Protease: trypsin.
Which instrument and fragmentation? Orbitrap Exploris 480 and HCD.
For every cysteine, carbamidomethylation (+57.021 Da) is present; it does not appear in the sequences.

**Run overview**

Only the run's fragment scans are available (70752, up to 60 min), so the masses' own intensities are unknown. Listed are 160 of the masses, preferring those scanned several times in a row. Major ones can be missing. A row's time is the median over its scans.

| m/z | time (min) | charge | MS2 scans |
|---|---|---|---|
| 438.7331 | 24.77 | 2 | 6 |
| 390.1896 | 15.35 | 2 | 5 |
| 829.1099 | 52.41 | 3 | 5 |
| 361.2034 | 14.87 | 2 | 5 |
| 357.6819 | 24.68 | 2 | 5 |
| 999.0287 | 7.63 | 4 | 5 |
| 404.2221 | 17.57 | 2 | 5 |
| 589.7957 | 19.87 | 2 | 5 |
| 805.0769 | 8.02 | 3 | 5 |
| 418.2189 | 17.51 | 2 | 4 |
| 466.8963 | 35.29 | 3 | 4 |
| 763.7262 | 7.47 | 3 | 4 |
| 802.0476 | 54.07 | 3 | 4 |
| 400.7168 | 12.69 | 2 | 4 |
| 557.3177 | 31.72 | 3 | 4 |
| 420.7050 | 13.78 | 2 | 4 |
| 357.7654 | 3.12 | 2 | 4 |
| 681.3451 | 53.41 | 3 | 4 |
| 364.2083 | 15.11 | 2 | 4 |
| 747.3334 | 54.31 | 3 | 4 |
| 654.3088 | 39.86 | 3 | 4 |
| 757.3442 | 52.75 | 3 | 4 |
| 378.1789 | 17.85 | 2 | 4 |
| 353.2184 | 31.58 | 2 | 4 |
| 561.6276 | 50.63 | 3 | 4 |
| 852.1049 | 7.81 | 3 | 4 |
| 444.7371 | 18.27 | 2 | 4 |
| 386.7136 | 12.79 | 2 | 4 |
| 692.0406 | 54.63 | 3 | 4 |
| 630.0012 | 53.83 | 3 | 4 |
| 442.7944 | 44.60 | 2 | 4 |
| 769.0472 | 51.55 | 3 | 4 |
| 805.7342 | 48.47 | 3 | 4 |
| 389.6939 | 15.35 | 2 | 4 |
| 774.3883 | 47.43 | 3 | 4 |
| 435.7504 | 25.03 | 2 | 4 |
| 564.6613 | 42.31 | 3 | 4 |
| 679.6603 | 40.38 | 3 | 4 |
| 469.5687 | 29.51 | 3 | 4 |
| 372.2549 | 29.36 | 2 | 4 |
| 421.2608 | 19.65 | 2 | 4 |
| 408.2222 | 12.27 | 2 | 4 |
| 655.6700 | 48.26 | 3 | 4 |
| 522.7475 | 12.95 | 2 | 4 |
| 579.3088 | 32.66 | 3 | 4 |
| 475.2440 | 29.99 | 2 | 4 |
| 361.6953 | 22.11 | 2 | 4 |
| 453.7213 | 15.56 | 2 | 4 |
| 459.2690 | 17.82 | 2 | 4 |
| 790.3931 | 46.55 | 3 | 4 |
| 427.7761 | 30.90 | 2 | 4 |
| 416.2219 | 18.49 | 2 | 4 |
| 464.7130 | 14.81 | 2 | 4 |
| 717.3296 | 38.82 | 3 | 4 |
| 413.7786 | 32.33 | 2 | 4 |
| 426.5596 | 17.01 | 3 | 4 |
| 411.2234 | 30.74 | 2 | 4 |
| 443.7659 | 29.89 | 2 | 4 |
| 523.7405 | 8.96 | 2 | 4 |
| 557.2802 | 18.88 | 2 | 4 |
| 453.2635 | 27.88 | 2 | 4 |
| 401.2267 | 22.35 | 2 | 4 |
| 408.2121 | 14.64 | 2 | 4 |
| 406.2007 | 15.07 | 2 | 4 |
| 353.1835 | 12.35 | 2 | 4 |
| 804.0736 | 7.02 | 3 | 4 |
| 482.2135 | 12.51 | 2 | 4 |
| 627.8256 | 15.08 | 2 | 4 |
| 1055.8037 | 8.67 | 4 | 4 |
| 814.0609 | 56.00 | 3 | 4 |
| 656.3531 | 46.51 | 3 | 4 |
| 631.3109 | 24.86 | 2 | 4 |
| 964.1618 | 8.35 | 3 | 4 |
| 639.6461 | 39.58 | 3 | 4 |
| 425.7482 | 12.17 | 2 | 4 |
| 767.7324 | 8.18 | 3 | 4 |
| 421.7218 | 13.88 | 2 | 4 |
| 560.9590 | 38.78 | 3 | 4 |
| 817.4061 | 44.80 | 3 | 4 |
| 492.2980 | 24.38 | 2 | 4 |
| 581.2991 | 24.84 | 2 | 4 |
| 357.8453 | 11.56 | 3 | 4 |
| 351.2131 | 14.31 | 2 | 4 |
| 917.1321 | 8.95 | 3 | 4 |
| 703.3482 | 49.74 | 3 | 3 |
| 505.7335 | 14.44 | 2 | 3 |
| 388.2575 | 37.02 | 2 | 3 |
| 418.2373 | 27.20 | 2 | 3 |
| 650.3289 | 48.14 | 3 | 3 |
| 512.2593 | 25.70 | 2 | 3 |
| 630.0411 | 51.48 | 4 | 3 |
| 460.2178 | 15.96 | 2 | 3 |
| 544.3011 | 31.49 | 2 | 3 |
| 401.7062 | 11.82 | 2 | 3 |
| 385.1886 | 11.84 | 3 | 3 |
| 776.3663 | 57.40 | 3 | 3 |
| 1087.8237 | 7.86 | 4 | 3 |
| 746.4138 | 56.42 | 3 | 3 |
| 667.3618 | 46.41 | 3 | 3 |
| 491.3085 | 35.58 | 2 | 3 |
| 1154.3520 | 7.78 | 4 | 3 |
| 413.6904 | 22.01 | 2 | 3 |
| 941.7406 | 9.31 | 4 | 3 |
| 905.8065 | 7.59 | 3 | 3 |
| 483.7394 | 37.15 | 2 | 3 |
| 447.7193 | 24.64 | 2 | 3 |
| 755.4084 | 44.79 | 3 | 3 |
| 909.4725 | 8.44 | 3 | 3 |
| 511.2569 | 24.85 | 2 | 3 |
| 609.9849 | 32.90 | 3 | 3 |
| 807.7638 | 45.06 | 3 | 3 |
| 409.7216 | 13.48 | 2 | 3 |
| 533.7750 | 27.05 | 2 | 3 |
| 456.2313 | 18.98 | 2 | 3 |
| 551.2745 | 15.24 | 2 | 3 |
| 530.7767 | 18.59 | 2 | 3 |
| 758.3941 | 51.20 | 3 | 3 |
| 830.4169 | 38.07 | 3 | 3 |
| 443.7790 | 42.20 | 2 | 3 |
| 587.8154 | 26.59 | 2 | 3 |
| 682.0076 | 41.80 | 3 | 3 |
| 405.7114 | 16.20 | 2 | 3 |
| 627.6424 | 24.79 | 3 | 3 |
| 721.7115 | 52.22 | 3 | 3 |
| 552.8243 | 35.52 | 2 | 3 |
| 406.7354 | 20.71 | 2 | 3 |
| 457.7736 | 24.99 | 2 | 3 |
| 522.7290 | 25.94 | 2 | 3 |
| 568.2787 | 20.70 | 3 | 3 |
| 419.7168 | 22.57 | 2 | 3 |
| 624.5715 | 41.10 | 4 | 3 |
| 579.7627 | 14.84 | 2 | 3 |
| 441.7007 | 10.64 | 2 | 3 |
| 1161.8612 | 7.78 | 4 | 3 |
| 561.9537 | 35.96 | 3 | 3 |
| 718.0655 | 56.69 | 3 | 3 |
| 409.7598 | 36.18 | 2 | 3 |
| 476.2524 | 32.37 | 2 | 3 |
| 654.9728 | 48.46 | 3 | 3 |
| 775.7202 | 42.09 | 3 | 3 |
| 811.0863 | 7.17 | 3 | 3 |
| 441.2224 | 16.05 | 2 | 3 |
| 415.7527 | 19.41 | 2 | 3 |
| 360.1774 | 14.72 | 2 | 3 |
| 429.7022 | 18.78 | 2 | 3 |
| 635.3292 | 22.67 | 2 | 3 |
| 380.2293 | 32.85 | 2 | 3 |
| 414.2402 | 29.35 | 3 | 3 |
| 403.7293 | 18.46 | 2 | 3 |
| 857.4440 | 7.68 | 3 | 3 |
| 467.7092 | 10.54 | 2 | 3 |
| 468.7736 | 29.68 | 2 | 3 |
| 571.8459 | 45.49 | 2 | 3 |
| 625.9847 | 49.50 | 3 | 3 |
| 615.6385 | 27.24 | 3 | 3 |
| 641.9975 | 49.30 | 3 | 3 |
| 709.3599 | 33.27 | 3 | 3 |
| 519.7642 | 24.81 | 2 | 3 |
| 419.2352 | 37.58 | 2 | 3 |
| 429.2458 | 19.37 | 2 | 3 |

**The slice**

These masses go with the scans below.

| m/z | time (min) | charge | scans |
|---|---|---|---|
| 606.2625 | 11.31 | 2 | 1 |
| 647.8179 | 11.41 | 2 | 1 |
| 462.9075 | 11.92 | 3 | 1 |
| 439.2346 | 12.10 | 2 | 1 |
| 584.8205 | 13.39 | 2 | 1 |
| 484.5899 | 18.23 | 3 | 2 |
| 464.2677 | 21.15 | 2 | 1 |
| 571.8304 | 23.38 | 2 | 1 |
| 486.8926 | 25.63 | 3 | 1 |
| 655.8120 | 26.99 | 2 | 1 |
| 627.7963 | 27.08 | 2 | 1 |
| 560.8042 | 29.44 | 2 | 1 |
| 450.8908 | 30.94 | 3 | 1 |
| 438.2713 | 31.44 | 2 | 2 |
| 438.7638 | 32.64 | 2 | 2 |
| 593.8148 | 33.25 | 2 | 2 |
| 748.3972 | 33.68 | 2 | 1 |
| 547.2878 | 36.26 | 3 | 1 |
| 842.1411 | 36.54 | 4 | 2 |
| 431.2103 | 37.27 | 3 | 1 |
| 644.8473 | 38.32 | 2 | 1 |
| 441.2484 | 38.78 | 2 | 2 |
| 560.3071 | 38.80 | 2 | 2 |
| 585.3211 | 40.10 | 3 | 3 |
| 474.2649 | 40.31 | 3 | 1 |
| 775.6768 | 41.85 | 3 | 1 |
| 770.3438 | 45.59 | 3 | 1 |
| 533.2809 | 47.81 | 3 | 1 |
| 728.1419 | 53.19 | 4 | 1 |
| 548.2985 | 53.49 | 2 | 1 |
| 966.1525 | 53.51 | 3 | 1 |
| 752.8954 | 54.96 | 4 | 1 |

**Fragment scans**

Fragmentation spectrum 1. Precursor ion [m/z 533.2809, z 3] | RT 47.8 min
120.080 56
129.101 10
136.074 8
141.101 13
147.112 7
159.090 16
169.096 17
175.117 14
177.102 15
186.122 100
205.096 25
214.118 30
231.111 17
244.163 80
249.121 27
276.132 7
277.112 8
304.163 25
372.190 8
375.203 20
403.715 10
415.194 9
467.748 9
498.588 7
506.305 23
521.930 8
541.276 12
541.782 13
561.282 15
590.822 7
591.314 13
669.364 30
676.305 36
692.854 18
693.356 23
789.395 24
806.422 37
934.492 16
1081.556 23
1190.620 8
Ions assigned:
y1: 175.12
y4: 506.31
y5: 669.36
y6: 806.42
y6++: 403.72
y7: 934.49
y7++: 467.75
y8: 1081.56
y8++: 541.28
y9++: 590.82
y11++: 692.85
b2: 214.12
y6-NH3: 789.40
a2: 186.12
internal GF-CO: 177.10
internal GF: 205.10
internal FQ: 276.13
internal VGF: 304.16
imm. F: 120.08
imm. Y: 136.07
y8++ M+1: 541.78
y11++ M+1: 693.36
Assignment: NVGFVFQHYALFR
Match probability: 0.99

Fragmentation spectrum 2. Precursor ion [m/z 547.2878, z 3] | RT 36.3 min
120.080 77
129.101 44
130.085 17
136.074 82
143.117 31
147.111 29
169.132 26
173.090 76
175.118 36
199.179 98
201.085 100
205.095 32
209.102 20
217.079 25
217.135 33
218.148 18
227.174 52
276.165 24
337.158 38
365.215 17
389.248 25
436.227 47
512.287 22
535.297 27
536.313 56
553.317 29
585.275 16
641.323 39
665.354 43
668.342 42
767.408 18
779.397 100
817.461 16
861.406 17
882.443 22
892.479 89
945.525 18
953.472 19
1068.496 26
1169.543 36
Ions assigned:
y1: 175.12
y5: 553.32
y6: 668.34
y7: 767.41
y8: 882.44
y9: 953.47
y10: 1068.50
y11: 1169.54
y11++: 585.28
b2: 227.17
a2: 199.18
Assignment: LIIMTDADVDGAHIR
Match probability: 0.99
Further peaks fit a co-eluting peptide: AHQVVEDGYEFFAK [z=3] - y1 147.11, b2 209.10, y2 218.15, b3 337.16, y3 365.22, b4 436.23, b5 535.30, y5 641.32, y7 861.41

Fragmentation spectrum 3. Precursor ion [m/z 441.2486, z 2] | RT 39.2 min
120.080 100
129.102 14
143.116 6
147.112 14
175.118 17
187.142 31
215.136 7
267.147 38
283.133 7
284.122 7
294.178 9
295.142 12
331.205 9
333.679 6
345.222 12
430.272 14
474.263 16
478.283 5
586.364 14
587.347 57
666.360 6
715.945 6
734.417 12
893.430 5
Ions assigned:
y1: 175.12
y3: 345.22
y4: 474.26
y5: 587.35
y5++: 294.18
y6: 734.42
b2: 295.14
a2: 267.15
imm. F: 120.08
Assignment: FFLEVAR
Match probability: 0.99

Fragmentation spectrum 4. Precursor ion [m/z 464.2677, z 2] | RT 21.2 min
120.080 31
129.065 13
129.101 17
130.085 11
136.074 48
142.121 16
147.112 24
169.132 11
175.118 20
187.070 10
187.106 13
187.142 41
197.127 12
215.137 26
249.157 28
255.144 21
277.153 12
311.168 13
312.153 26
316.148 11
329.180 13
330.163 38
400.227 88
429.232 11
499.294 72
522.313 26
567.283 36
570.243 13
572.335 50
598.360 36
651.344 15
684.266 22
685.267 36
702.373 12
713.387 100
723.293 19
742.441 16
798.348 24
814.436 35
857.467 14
Ions assigned:
y1: 175.12
y4: 400.23
y5: 499.29
y6: 598.36
y7: 713.39
y8: 814.44
b2: 215.14
b3: 330.16
b4: 429.23
y2-NH3: 255.14
b2-H2O: 197.13
b3-H2O: 312.15
a2: 187.14
internal GA: 129.07
internal TDV: 316.15
Assignment: LTDVVGAPR
Match probability: 0.99

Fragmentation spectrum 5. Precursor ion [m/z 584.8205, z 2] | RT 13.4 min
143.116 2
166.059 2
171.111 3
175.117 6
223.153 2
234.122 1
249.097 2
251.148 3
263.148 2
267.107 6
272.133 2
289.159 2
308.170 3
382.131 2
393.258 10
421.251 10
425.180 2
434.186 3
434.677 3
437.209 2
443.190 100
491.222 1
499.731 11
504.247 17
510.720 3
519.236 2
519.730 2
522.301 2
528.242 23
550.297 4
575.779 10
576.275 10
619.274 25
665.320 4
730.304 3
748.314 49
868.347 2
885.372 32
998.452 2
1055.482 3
Ions assigned:
y1: 175.12
b2: 251.15
b3: 308.17
b4: 421.25
b5: 522.30
a2: 223.15
a4: 393.26
Assignment: IHGLTETIER
Match probability: 0.70

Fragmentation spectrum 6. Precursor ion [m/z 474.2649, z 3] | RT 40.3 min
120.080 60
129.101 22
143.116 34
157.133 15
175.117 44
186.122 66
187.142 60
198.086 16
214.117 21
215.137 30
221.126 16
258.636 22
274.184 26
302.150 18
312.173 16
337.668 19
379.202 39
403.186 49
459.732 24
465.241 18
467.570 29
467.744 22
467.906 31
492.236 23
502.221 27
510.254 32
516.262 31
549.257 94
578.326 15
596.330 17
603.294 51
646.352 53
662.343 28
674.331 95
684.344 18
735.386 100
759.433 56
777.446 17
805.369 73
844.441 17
Ions assigned:
y6: 492.24
y7: 549.26
y8: 662.34
b2: 186.12
b6: 646.35
b7: 759.43
y1-H2O: 129.10
imm. F: 120.08
Assignment: KGEIFALLGGSGSGK
Match probability: 0.90
Further peaks fit a co-eluting peptide: QSALTLMASHFGR [z=3] - y1 175.12, y3 379.20, y4 516.26, y5 603.29, y6 674.33, y7 805.37

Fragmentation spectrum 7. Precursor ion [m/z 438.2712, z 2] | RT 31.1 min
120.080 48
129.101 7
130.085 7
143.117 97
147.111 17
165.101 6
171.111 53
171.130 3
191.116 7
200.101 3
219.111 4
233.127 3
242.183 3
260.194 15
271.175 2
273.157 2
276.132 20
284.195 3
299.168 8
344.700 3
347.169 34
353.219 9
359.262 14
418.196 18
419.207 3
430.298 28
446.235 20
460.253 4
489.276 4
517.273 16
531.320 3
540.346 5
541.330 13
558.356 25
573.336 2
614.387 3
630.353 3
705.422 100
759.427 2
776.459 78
Ions assigned:
y1: 147.11
y2: 260.19
y3: 359.26
y4: 430.30
y5: 558.36
y6: 705.42
y7: 776.46
b2: 171.11
b4: 446.24
b5: 517.27
y1-H2O: 129.10
y1-NH3: 130.09
y2-H2O: 242.18
y5-NH3: 541.33
y6-NH3++: 344.70
y7-NH3: 759.43
a2: 143.12
a5: 489.28
internal AF-CO: 191.12
internal QA: 200.10
internal AF: 219.11
internal FQ: 276.13
internal AVI: 284.20
internal QAV: 299.17
internal AFQ: 347.17
imm. F: 120.08
Assignment: VAFQAVIK
Match probability: 0.99

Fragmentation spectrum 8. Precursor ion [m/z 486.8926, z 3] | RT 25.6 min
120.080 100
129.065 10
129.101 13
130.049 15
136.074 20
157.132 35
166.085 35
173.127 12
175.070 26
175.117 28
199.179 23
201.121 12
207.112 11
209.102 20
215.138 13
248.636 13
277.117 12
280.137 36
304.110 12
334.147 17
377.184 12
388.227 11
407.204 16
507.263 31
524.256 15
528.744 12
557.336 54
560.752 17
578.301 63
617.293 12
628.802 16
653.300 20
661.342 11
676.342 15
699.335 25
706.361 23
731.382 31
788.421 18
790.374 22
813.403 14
Ions assigned:
y1: 175.12
y5: 676.34
y6: 813.40
y6++: 407.20
y8++: 528.74
y10++: 628.80
y3-NH3++: 209.10
a2: 175.07
Assignment: DSSINEHIEQMR
Match probability: 0.90
Further peaks fit a co-eluting peptide: AHAPFETQANFAR [z=3] - b3 280.14, y4 507.26, b5 524.26, y5 578.30, b6 653.30, y6 706.36

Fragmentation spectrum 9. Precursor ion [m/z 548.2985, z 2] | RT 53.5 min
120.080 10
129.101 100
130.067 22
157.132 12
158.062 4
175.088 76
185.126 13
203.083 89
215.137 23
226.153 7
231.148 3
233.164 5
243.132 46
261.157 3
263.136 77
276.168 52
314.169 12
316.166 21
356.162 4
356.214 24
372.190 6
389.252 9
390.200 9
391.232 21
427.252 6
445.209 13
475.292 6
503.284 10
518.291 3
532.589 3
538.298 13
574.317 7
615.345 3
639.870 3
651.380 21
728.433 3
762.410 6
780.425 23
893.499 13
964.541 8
Ions assigned:
y2: 263.14
y3: 391.23
y4: 538.30
y5: 651.38
y6: 780.43
y7: 893.50
y8: 964.54
b2: 203.08
b3: 316.17
b4: 445.21
y6-H2O: 762.41
a2: 175.09
internal AL-CO: 157.13
internal AL: 185.13
internal LE-CO: 215.14
internal KP: 226.15
internal LF-CO: 233.16
internal LE: 243.13
internal LF: 261.16
internal FK: 276.17
internal ALE: 314.17
internal LEL: 356.21
internal ELF-H2O: 372.19
internal LFK: 389.25
internal ELF: 390.20
internal ALEL: 427.25
internal LELF: 503.28
internal ELFK: 518.29
imm. F: 120.08
Assignment: MALELFKPF
Match probability: 0.99

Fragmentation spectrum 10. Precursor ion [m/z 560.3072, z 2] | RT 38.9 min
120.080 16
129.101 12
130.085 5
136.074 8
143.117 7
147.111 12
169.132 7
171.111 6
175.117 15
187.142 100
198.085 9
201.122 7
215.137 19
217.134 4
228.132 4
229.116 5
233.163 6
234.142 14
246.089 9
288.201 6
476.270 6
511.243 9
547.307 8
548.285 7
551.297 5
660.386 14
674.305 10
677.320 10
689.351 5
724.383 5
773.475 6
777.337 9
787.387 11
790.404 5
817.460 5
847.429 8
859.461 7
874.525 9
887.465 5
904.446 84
Ions assigned:
y1: 147.11
y4: 476.27
y5: 547.31
y6: 660.39
y7: 773.48
y8: 874.53
b2: 246.09
y1-H2O: 129.10
y1-NH3: 130.09
p-H2O++: 551.30
Assignment: MNTLIASLEK
Match probability: 0.90

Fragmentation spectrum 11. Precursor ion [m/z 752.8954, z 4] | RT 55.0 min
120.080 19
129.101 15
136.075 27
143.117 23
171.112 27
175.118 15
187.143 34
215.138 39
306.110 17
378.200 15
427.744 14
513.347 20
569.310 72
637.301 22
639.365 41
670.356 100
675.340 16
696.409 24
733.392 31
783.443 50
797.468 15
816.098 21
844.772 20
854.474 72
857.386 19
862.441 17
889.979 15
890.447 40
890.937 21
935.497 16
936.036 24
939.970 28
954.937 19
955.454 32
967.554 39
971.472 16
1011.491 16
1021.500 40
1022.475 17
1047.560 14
Ions assigned:
y1: 175.12
y5: 569.31
y6: 670.36
y7: 783.44
y8: 854.47
y8++: 427.74
y9: 967.55
b2: 171.11
b20-H2O++: 954.94
b20-NH3++: 955.45
b21-H2O++: 1011.49
a2: 143.12
internal TL-CO: 187.14
internal TL: 215.14
internal ASM(ox): 306.11
Assignment: VASM(ox)ASGGMDTLPHNGAVITLLAITGLSHR picked at isotope +2
Match probability: 0.30
Alternative assignments: VASMASGGM(ox)DTLPHNGAVITLLAITGLSHR picked at isotope +2, 0.20; VASM(ox)ASGGMDTLPHN(deam)GAVITLLAITGLSHR picked at isotope +1, 0.10

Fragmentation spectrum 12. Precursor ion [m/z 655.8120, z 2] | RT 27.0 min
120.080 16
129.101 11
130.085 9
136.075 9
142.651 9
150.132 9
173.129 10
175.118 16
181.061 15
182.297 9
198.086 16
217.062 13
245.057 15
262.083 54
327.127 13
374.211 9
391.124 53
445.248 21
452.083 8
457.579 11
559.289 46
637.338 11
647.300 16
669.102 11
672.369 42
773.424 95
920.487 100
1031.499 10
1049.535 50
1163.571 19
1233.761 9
Ions assigned: no ion series assigned
Assignment: unidentified

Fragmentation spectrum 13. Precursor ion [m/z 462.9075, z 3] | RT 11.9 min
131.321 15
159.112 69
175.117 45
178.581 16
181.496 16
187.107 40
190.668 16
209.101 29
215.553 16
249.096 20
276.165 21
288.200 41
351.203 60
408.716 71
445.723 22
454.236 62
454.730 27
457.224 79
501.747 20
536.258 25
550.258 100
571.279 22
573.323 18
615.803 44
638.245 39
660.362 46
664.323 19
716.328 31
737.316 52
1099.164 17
Ions assigned:
y1: 175.12
y2: 288.20
y5++: 351.20
y6++: 408.72
y8++: 501.75
y10++: 615.80
b5: 571.28
b9++: 550.26
p-NH3+++: 457.22
Assignment: RVEGEDRQELR
Match probability: 0.95

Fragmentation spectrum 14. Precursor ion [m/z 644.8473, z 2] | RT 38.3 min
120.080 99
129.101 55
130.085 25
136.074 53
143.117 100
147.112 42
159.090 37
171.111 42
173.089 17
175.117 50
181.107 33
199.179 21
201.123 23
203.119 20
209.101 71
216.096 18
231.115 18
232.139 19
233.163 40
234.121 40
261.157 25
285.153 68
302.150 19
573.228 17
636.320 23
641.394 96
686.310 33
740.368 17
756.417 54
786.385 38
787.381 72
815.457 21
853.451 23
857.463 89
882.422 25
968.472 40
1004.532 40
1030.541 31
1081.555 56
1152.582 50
Ions assigned:
y1: 147.11
y6: 641.39
y7: 756.42
y8: 857.46
y9: 1004.53
b2: 171.11
b3: 285.15
y1-H2O: 129.10
y1-NH3: 130.09
a2: 143.12
imm. F: 120.08
Assignment: GLNFTDPVQAVK
Match probability: 0.99

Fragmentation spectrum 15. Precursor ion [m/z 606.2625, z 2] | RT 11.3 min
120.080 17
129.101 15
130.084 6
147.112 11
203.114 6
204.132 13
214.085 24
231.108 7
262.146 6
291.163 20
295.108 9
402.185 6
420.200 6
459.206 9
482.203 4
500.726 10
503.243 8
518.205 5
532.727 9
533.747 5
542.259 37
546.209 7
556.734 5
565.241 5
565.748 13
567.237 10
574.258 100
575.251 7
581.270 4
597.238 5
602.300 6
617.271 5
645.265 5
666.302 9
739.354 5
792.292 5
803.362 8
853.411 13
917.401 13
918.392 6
Ions assigned:
y1: 147.11
y2: 204.13
y3: 291.16
y4: 420.20
y5: 567.24
y6: 666.30
y7: 803.36
y7++: 402.19
y8: 917.40
y8++: 459.21
y9++: 532.73
b2: 295.11
b4: 546.21
y1-H2O: 129.10
y1-NH3: 130.08
y5-CH4SO: 503.24
y8-CH4SO: 853.41
y9-CH4SO++: 500.73
b2-CH4SO: 231.11
p-CH4SO++: 574.26
imm. F: 120.08
Assignment: FM(ox)NHVM(ox)ESGK
Match probability: 0.99

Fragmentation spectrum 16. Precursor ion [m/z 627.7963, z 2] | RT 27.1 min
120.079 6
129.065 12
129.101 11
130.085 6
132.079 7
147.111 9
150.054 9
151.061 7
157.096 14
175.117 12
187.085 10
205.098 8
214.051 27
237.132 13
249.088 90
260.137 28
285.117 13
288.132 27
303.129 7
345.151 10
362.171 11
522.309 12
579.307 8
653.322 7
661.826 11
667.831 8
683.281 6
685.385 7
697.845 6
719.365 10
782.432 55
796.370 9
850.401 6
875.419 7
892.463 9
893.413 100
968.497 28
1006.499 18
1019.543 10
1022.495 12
Ions assigned:
y1: 147.11
y6: 683.28
y7: 796.37
y8: 893.41
y9: 1006.50
b2: 249.09
b3: 362.17
y1-H2O: 129.10
y1-NH3: 130.09
Assignment: TM(ox)IPLGSCTMK
Match probability: 0.99

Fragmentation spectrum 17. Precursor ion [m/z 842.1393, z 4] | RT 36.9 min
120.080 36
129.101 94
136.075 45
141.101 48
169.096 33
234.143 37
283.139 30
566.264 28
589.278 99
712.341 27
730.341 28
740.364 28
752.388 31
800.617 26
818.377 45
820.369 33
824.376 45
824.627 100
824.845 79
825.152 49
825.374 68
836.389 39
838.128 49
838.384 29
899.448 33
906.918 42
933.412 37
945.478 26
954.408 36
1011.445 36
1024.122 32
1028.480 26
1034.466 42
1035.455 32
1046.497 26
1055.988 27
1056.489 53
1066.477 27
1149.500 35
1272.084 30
Ions assigned:
y2: 234.14
y5: 589.28
y8: 945.48
y15++: 825.37
y16++: 906.92
y19++: 1055.99
y1-H2O: 129.10
internal APN: 283.14
imm. F: 120.08
imm. Y: 136.08
y19++ M+1: 1056.49
Assignment: ASYGTAFKAPNM(ox)GQLYGNFGNNTDLKPEESK
Match probability: 0.60

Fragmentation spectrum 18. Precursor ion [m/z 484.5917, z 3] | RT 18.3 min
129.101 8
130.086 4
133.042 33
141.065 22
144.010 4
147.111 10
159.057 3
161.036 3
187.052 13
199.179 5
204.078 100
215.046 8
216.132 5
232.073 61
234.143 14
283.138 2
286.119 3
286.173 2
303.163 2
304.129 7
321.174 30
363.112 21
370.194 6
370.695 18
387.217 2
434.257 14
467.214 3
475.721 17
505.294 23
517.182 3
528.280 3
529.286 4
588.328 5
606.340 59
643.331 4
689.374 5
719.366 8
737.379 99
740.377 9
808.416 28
Ions assigned:
y1: 147.11
y2: 234.14
y3: 321.17
y4: 434.26
y5: 505.29
y6: 606.34
y7: 737.38
y8: 808.42
y1-H2O: 129.10
y1-NH3: 130.09
y2-H2O: 216.13
y3-H2O: 303.16
y6-H2O: 588.33
y7-H2O: 719.37
y9-H2O++: 475.72
a2: 199.18
internal CA-CO: 204.08
internal CA: 232.07
internal AMT-H2O: 286.12
internal TAL: 286.17
internal AMT: 304.13
internal CAM: 363.11
imm. C(cam): 133.04
Assignment: LLEKCAMTALSSK
Match probability: 0.99

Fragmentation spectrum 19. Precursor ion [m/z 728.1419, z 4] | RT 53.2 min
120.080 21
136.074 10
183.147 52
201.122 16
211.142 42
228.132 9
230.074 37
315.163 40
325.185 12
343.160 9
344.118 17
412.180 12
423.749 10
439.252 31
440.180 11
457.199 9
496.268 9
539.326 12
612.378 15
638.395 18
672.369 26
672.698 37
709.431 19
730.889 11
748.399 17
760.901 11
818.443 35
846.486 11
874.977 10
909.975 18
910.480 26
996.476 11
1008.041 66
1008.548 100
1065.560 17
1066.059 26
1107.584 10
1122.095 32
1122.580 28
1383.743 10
Ions assigned:
y5: 539.33
y6: 638.40
y7: 709.43
y8: 846.49
y8++: 423.75
y10: 1107.58
y12: 1383.74
y13++: 760.90
y16++: 909.98
y18++: 1008.04
y18+++: 672.37
y19++: 1065.56
y20++: 1122.10
y20+++: 748.40
y22+++: 818.44
b3: 230.07
b4: 343.16
b5: 457.20
b5-NH3: 440.18
a4: 315.16
internal PI-CO: 183.15
internal PI: 211.14
internal IN: 228.13
internal INP: 325.19
internal PILD: 439.25
imm. F: 120.08
imm. Y: 136.07
y18+++ M+1: 672.70
y16++ M+1: 910.48
y18++ M+1: 1008.55
y19++ M+1: 1066.06
Assignment: GGDINPILDPVALNHYLNFHAVVPAPR
Match probability: 0.50
Alternative assignments: GGDINPLLDPVALNHYLNFHAVVPAPR, 0.50
Mass alone cannot separate the I and L versions.

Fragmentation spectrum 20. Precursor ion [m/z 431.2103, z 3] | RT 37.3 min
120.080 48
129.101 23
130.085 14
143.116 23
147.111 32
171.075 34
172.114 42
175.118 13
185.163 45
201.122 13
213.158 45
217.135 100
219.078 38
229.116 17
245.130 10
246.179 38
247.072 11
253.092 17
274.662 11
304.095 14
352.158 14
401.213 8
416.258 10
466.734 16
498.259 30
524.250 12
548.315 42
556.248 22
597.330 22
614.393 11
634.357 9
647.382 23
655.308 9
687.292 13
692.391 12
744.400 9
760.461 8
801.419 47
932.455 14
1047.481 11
Ions assigned:
y1: 147.11
y2: 246.18
y4: 498.26
y5: 597.33
y6: 744.40
y7: 801.42
y7++: 401.21
y8: 932.46
y8++: 466.73
y9: 1047.48
y9++: 524.25
b2: 245.13
y1-H2O: 129.10
y1-NH3: 130.09
a2: 217.14
internal LD-CO: 201.12
internal DM-CO: 219.08
internal LD: 229.12
internal DM: 247.07
internal HD: 253.09
internal DMG: 304.10
internal VHD: 352.16
imm. F: 120.08
Assignment: MLDMGFVHDVK
Match probability: 0.99

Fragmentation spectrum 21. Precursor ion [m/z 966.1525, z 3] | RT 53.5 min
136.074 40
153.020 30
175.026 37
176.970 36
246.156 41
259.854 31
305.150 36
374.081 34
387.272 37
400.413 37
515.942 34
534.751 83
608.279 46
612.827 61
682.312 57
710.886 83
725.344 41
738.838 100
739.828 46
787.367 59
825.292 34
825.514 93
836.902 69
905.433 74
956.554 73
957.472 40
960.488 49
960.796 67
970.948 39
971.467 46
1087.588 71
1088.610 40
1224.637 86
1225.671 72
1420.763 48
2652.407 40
Ions assigned:
y3: 387.27
y7: 825.51
y8: 956.55
y9: 1087.59
y10: 1224.64
y10++: 612.83
y12: 1420.76
y12++: 710.89
b9++: 534.75
b10++: 608.28
b12++: 738.84
b13++: 787.37
b14++: 836.90
b15++: 905.43
b16++: 970.95
Assignment: RPENFVGMHFFNPVHMMPLVEVIR
Match probability: 0.90

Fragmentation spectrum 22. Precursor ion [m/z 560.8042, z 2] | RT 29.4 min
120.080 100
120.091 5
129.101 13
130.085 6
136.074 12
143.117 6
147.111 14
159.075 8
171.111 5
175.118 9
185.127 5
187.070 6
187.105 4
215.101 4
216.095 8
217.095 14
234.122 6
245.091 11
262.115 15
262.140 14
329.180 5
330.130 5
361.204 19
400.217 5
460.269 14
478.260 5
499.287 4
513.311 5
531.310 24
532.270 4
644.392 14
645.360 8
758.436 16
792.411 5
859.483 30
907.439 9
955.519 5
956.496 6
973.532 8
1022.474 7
Ions assigned:
y1: 147.11
y2: 262.14
y3: 361.20
y4: 460.27
y5: 531.31
y6: 644.39
y7: 758.44
y9: 973.53
b2: 262.12
b8: 859.48
y1-H2O: 129.10
y1-NH3: 130.09
y5-H2O: 513.31
y9-H2O: 955.52
y9-H2O++: 478.26
b2-NH3: 245.09
b9-H2O: 956.50
a2: 234.12
internal AV-CO: 143.12
internal AV: 171.11
internal IA: 185.13
internal VD-CO: 187.11
internal VD: 215.10
internal NT: 216.10
internal TNI: 329.18
internal TNIA: 400.22
imm. F: 120.08
Assignment: FNTNIAVVDK
Match probability: 0.99

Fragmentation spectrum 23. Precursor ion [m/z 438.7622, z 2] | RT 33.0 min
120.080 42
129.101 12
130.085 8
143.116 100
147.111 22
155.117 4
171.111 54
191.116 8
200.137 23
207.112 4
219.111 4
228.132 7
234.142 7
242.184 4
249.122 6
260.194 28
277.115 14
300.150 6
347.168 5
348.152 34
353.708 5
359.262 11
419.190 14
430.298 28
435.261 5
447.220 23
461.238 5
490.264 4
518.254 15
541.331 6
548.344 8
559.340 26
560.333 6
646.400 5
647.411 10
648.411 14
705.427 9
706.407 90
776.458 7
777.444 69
Relative to scan 7, the neutral mass is about 0.98 Da heavier. Shared peaks include that scan's b2, y1, y2, y3 and y4. Shifted by that mass: that scan's b4 to 447.22, b5 to 518.25, y5 to 559.34, y6 to 706.41, y7 to 777.44.
Ions assigned:
y1: 147.11
y2: 260.19
y3: 359.26
y4: 430.30
y5: 559.34
y6: 706.41
y6++: 353.71
y7: 777.44
b2: 171.11
b4: 447.22
b5: 518.25
y1-H2O: 129.10
y1-NH3: 130.09
y2-H2O: 242.18
a2: 143.12
a5: 490.26
internal AF-CO: 191.12
internal AF: 219.11
internal FQ(deam)-CO: 249.12
internal FQ(deam): 277.12
internal Q(deam)AV: 300.15
internal AFQ(deam): 348.15
internal AFQ(deam)A: 419.19
imm. F: 120.08
Assignment: VAFQ(deam)AVIK
Match probability: 0.99

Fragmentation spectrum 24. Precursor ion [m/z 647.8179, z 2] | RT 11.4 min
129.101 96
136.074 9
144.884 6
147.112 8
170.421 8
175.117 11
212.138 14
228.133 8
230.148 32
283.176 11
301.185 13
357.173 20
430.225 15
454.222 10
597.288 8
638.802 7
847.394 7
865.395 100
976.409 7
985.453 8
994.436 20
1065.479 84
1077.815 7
Ions assigned:
y1: 147.11
y4: 454.22
y8: 865.40
y9: 994.44
y10: 1065.48
y11++: 597.29
b2: 230.15
b3: 301.19
b4: 430.23
b10: 985.45
y1-H2O: 129.10
y8-H2O: 847.39
b2-H2O: 212.14
b3-H2O: 283.18
p-H2O++: 638.80
imm. Y: 136.07
Assignment: TKAEPQADGSYK
Match probability: 0.99

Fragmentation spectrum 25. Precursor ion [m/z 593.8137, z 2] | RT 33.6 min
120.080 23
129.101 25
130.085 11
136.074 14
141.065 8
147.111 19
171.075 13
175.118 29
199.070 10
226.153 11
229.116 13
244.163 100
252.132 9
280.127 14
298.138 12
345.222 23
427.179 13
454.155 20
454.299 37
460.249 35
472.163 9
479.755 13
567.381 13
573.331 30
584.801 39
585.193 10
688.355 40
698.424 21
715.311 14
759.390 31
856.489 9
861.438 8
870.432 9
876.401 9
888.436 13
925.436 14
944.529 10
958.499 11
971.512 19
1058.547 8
Ions assigned:
y1: 147.11
y2: 244.16
y4: 454.30
y5: 567.38
y6: 698.42
y8: 856.49
y9: 971.51
y10: 1058.55
y1-H2O: 129.10
y1-NH3: 130.09
y2-H2O: 226.15
b2-NH3: 199.07
b5-NH3: 472.16
b7-H2O: 715.31
b9-H2O: 925.44
p-H2O++: 584.80
Assignment: QSDGTMLPLPK
Match probability: 0.99

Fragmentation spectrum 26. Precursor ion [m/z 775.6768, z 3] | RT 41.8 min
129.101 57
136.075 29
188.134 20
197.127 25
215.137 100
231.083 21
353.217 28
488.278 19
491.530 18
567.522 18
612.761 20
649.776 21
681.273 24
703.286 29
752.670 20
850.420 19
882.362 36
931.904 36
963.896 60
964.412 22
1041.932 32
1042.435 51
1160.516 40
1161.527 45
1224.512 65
Ions assigned:
y4: 488.28
y10: 1224.51
y10++: 612.76
y14++: 882.36
y15++: 963.90
y17++: 1041.93
y10-CH4SO: 1160.52
a2: 215.14
imm. Y: 136.08
y17++ M+1: 1042.44
y10-CH4SO M+1: 1161.53
Assignment: EIGVYCELHPFDM(ox)DDEAIR
Match probability: 0.90

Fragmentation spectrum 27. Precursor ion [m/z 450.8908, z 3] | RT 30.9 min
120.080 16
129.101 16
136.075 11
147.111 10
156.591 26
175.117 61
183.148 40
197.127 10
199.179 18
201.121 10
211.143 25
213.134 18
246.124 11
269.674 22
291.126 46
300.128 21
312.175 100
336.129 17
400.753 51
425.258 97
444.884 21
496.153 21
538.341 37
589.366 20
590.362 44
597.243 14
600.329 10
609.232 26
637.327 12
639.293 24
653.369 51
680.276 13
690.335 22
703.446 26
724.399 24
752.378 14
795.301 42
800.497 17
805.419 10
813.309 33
Ions assigned:
y1: 175.12
y2: 312.18
y2++: 156.59
y3: 425.26
y3++: 213.13
y4: 538.34
y4++: 269.67
y5: 653.37
y6: 724.40
b7: 813.31
b3-H2O: 336.13
b4-H2O: 496.15
b6-H2O: 680.28
b7-H2O: 795.30
p-H2O+++: 444.88
Assignment: ESHCLADLLHR
Match probability: 0.99

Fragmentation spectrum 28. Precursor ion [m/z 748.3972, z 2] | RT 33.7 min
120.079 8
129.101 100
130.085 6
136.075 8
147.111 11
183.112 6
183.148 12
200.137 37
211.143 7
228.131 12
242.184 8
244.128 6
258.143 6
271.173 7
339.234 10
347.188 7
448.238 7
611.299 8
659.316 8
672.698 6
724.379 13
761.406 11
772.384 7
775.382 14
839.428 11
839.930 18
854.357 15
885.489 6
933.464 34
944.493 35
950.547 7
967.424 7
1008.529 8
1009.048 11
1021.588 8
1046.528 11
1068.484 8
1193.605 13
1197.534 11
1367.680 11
Ions assigned:
y1: 147.11
y3: 347.19
y4: 448.24
y5: 611.30
y6: 724.38
y8: 950.55
y9: 1021.59
y12: 1367.68
b2: 244.13
b6: 659.32
b8: 885.49
y1-H2O: 129.10
y1-NH3: 130.09
y2-H2O: 258.14
imm. Y: 136.08
Assignment: KDCAALILYTAEK
Match probability: 0.99

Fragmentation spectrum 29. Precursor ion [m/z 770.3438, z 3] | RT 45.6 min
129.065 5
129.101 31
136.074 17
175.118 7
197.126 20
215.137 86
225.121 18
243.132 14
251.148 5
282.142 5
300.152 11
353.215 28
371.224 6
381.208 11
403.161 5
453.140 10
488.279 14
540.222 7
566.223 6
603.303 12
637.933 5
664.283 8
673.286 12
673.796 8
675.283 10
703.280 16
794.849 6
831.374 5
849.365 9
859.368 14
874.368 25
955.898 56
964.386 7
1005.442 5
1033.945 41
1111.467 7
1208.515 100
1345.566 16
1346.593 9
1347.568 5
Compared with scan 26, this peptide measures about 16.00 Da lighter. Recurring here: scan 26's y4. Shifted by that mass, divided by the ion's charge: scan 26's y10 to 1208.52, y14++ to 874.37, y15++ to 955.90, y17++ to 1033.95.
Ions assigned:
y1: 175.12
y4: 488.28
y5: 603.30
y7: 849.37
y8: 964.39
y9: 1111.47
y10: 1208.52
y11: 1345.57
y11++: 673.29
y14++: 874.37
y15++: 955.90
y16++: 1005.44
y17++: 1033.95
b2: 243.13
b3: 300.15
y7-H2O: 831.37
y11-H2O++: 664.28
b2-H2O: 225.12
b3-H2O: 282.14
b4-H2O: 381.21
a2: 215.14
internal LH: 251.15
internal CEL: 403.16
internal YCE: 453.14
internal CELH: 540.22
internal YCEL: 566.22
imm. Y: 136.07
Assignment: EIGVYCELHPFDMDDEAIR
Match probability: 0.99

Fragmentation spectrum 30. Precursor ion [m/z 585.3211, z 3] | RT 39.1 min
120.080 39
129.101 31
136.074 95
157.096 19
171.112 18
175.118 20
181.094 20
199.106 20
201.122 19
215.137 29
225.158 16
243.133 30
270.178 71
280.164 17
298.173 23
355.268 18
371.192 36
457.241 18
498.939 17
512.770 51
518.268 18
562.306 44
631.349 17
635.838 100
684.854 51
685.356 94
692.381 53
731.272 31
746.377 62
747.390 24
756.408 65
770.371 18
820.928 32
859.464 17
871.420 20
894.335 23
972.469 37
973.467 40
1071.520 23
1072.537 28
Ions assigned:
y1: 175.12
y9++: 512.77
y10++: 562.31
y11++: 635.84
y12++: 692.38
y13++: 756.41
y14++: 820.93
b2: 243.13
b3: 371.19
b5: 631.35
a2: 215.14
imm. F: 120.08
Assignment: IEQIFVNAPAGWRPR
Match probability: 0.99
Further peaks fit a co-eluting peptide: VGLLPTVVTTHEDITR [z=3] - b2 157.10, b3 270.18, y6 770.37, y7 871.42, y8 972.47

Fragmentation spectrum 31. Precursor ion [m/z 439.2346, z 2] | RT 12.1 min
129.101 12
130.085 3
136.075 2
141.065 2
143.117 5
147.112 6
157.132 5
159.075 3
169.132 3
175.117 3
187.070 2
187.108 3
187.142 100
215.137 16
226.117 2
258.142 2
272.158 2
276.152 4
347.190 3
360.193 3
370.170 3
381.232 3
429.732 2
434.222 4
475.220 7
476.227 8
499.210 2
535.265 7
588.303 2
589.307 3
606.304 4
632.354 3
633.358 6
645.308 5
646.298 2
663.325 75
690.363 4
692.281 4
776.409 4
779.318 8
Ions assigned:
y1: 147.11
y2: 276.15
y3: 347.19
y4: 434.22
y5: 535.27
y6: 606.30
y7: 663.33
y8: 776.41
b2: 215.14
b3: 272.16
y1-H2O: 129.10
y1-NH3: 130.09
y2-H2O: 258.14
y7-H2O: 645.31
y7-NH3: 646.30
a2: 187.14
internal SA-H2O: 141.07
internal SA: 159.08
Assignment: TLGATSAEK
Match probability: 0.99

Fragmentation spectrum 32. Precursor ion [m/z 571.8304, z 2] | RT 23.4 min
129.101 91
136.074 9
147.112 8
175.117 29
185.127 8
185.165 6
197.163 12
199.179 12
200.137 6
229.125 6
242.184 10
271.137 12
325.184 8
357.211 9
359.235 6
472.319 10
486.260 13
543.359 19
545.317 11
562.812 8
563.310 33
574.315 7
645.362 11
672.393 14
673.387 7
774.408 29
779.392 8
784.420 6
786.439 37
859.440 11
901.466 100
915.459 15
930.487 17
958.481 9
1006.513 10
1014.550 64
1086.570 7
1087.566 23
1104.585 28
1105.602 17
Ions assigned:
y1: 175.12
y3: 359.24
y4: 472.32
y5: 543.36
y6: 672.39
y7: 786.44
y8: 901.47
y9: 1014.55
b2: 242.18
b3: 357.21
b7: 784.42
y2-NH3: 229.13
p-NH3++: 563.31
internal AL: 185.13
Assignment: KLDNEALLAR
Match probability: 0.99

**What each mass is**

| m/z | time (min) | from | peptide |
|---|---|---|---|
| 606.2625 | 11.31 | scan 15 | FM(ox)NHVM(ox)ESGK |
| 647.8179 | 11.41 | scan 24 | TKAEPQADGSYK |
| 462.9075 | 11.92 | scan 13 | RVEGEDRQELR |
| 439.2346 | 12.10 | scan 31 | TLGATSAEK |
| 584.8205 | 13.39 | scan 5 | IHGLTETIER (uncertain) |
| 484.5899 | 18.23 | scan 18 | LLEKCAMTALSSK |
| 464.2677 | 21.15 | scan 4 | LTDVVGAPR |
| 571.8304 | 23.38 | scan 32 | KLDNEALLAR |
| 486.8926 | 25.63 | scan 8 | DSSINEHIEQMR |
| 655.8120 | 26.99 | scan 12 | no label |
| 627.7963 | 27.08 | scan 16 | TM(ox)IPLGSCTMK |
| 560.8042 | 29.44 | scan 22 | FNTNIAVVDK |
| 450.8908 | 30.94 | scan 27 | ESHCLADLLHR |
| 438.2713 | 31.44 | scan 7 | VAFQAVIK |
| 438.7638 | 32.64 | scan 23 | VAFQ(deam)AVIK |
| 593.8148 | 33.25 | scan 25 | QSDGTMLPLPK |
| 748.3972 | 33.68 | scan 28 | KDCAALILYTAEK |
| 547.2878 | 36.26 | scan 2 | LIIMTDADVDGAHIR |
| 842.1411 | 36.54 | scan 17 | ASYGTAFKAPNM(ox)GQLYGNFGNNTDLKPEESK (uncertain) |
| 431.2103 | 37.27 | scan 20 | MLDMGFVHDVK |
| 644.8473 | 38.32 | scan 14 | GLNFTDPVQAVK |
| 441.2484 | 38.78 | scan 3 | FFLEVAR |
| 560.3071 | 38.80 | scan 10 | MNTLIASLEK |
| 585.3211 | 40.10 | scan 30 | IEQIFVNAPAGWRPR |
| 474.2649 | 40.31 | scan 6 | KGEIFALLGGSGSGK |
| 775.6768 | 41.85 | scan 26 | EIGVYCELHPFDM(ox)DDEAIR |
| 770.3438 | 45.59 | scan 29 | EIGVYCELHPFDMDDEAIR |
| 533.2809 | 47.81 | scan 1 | NVGFVFQHYALFR |
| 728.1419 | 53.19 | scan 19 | GGDINPILDPVALNHYLNFHAVVPAPR (I or L uncertain) |
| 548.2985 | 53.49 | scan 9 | MALELFKPF |
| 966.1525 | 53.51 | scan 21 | RPENFVGMHFFNPVHMMPLVEVIR |
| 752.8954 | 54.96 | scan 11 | VASM(ox)ASGGMDTLPHNGAVITLLAITGLSHR picked at isotope +2 (only a guess) |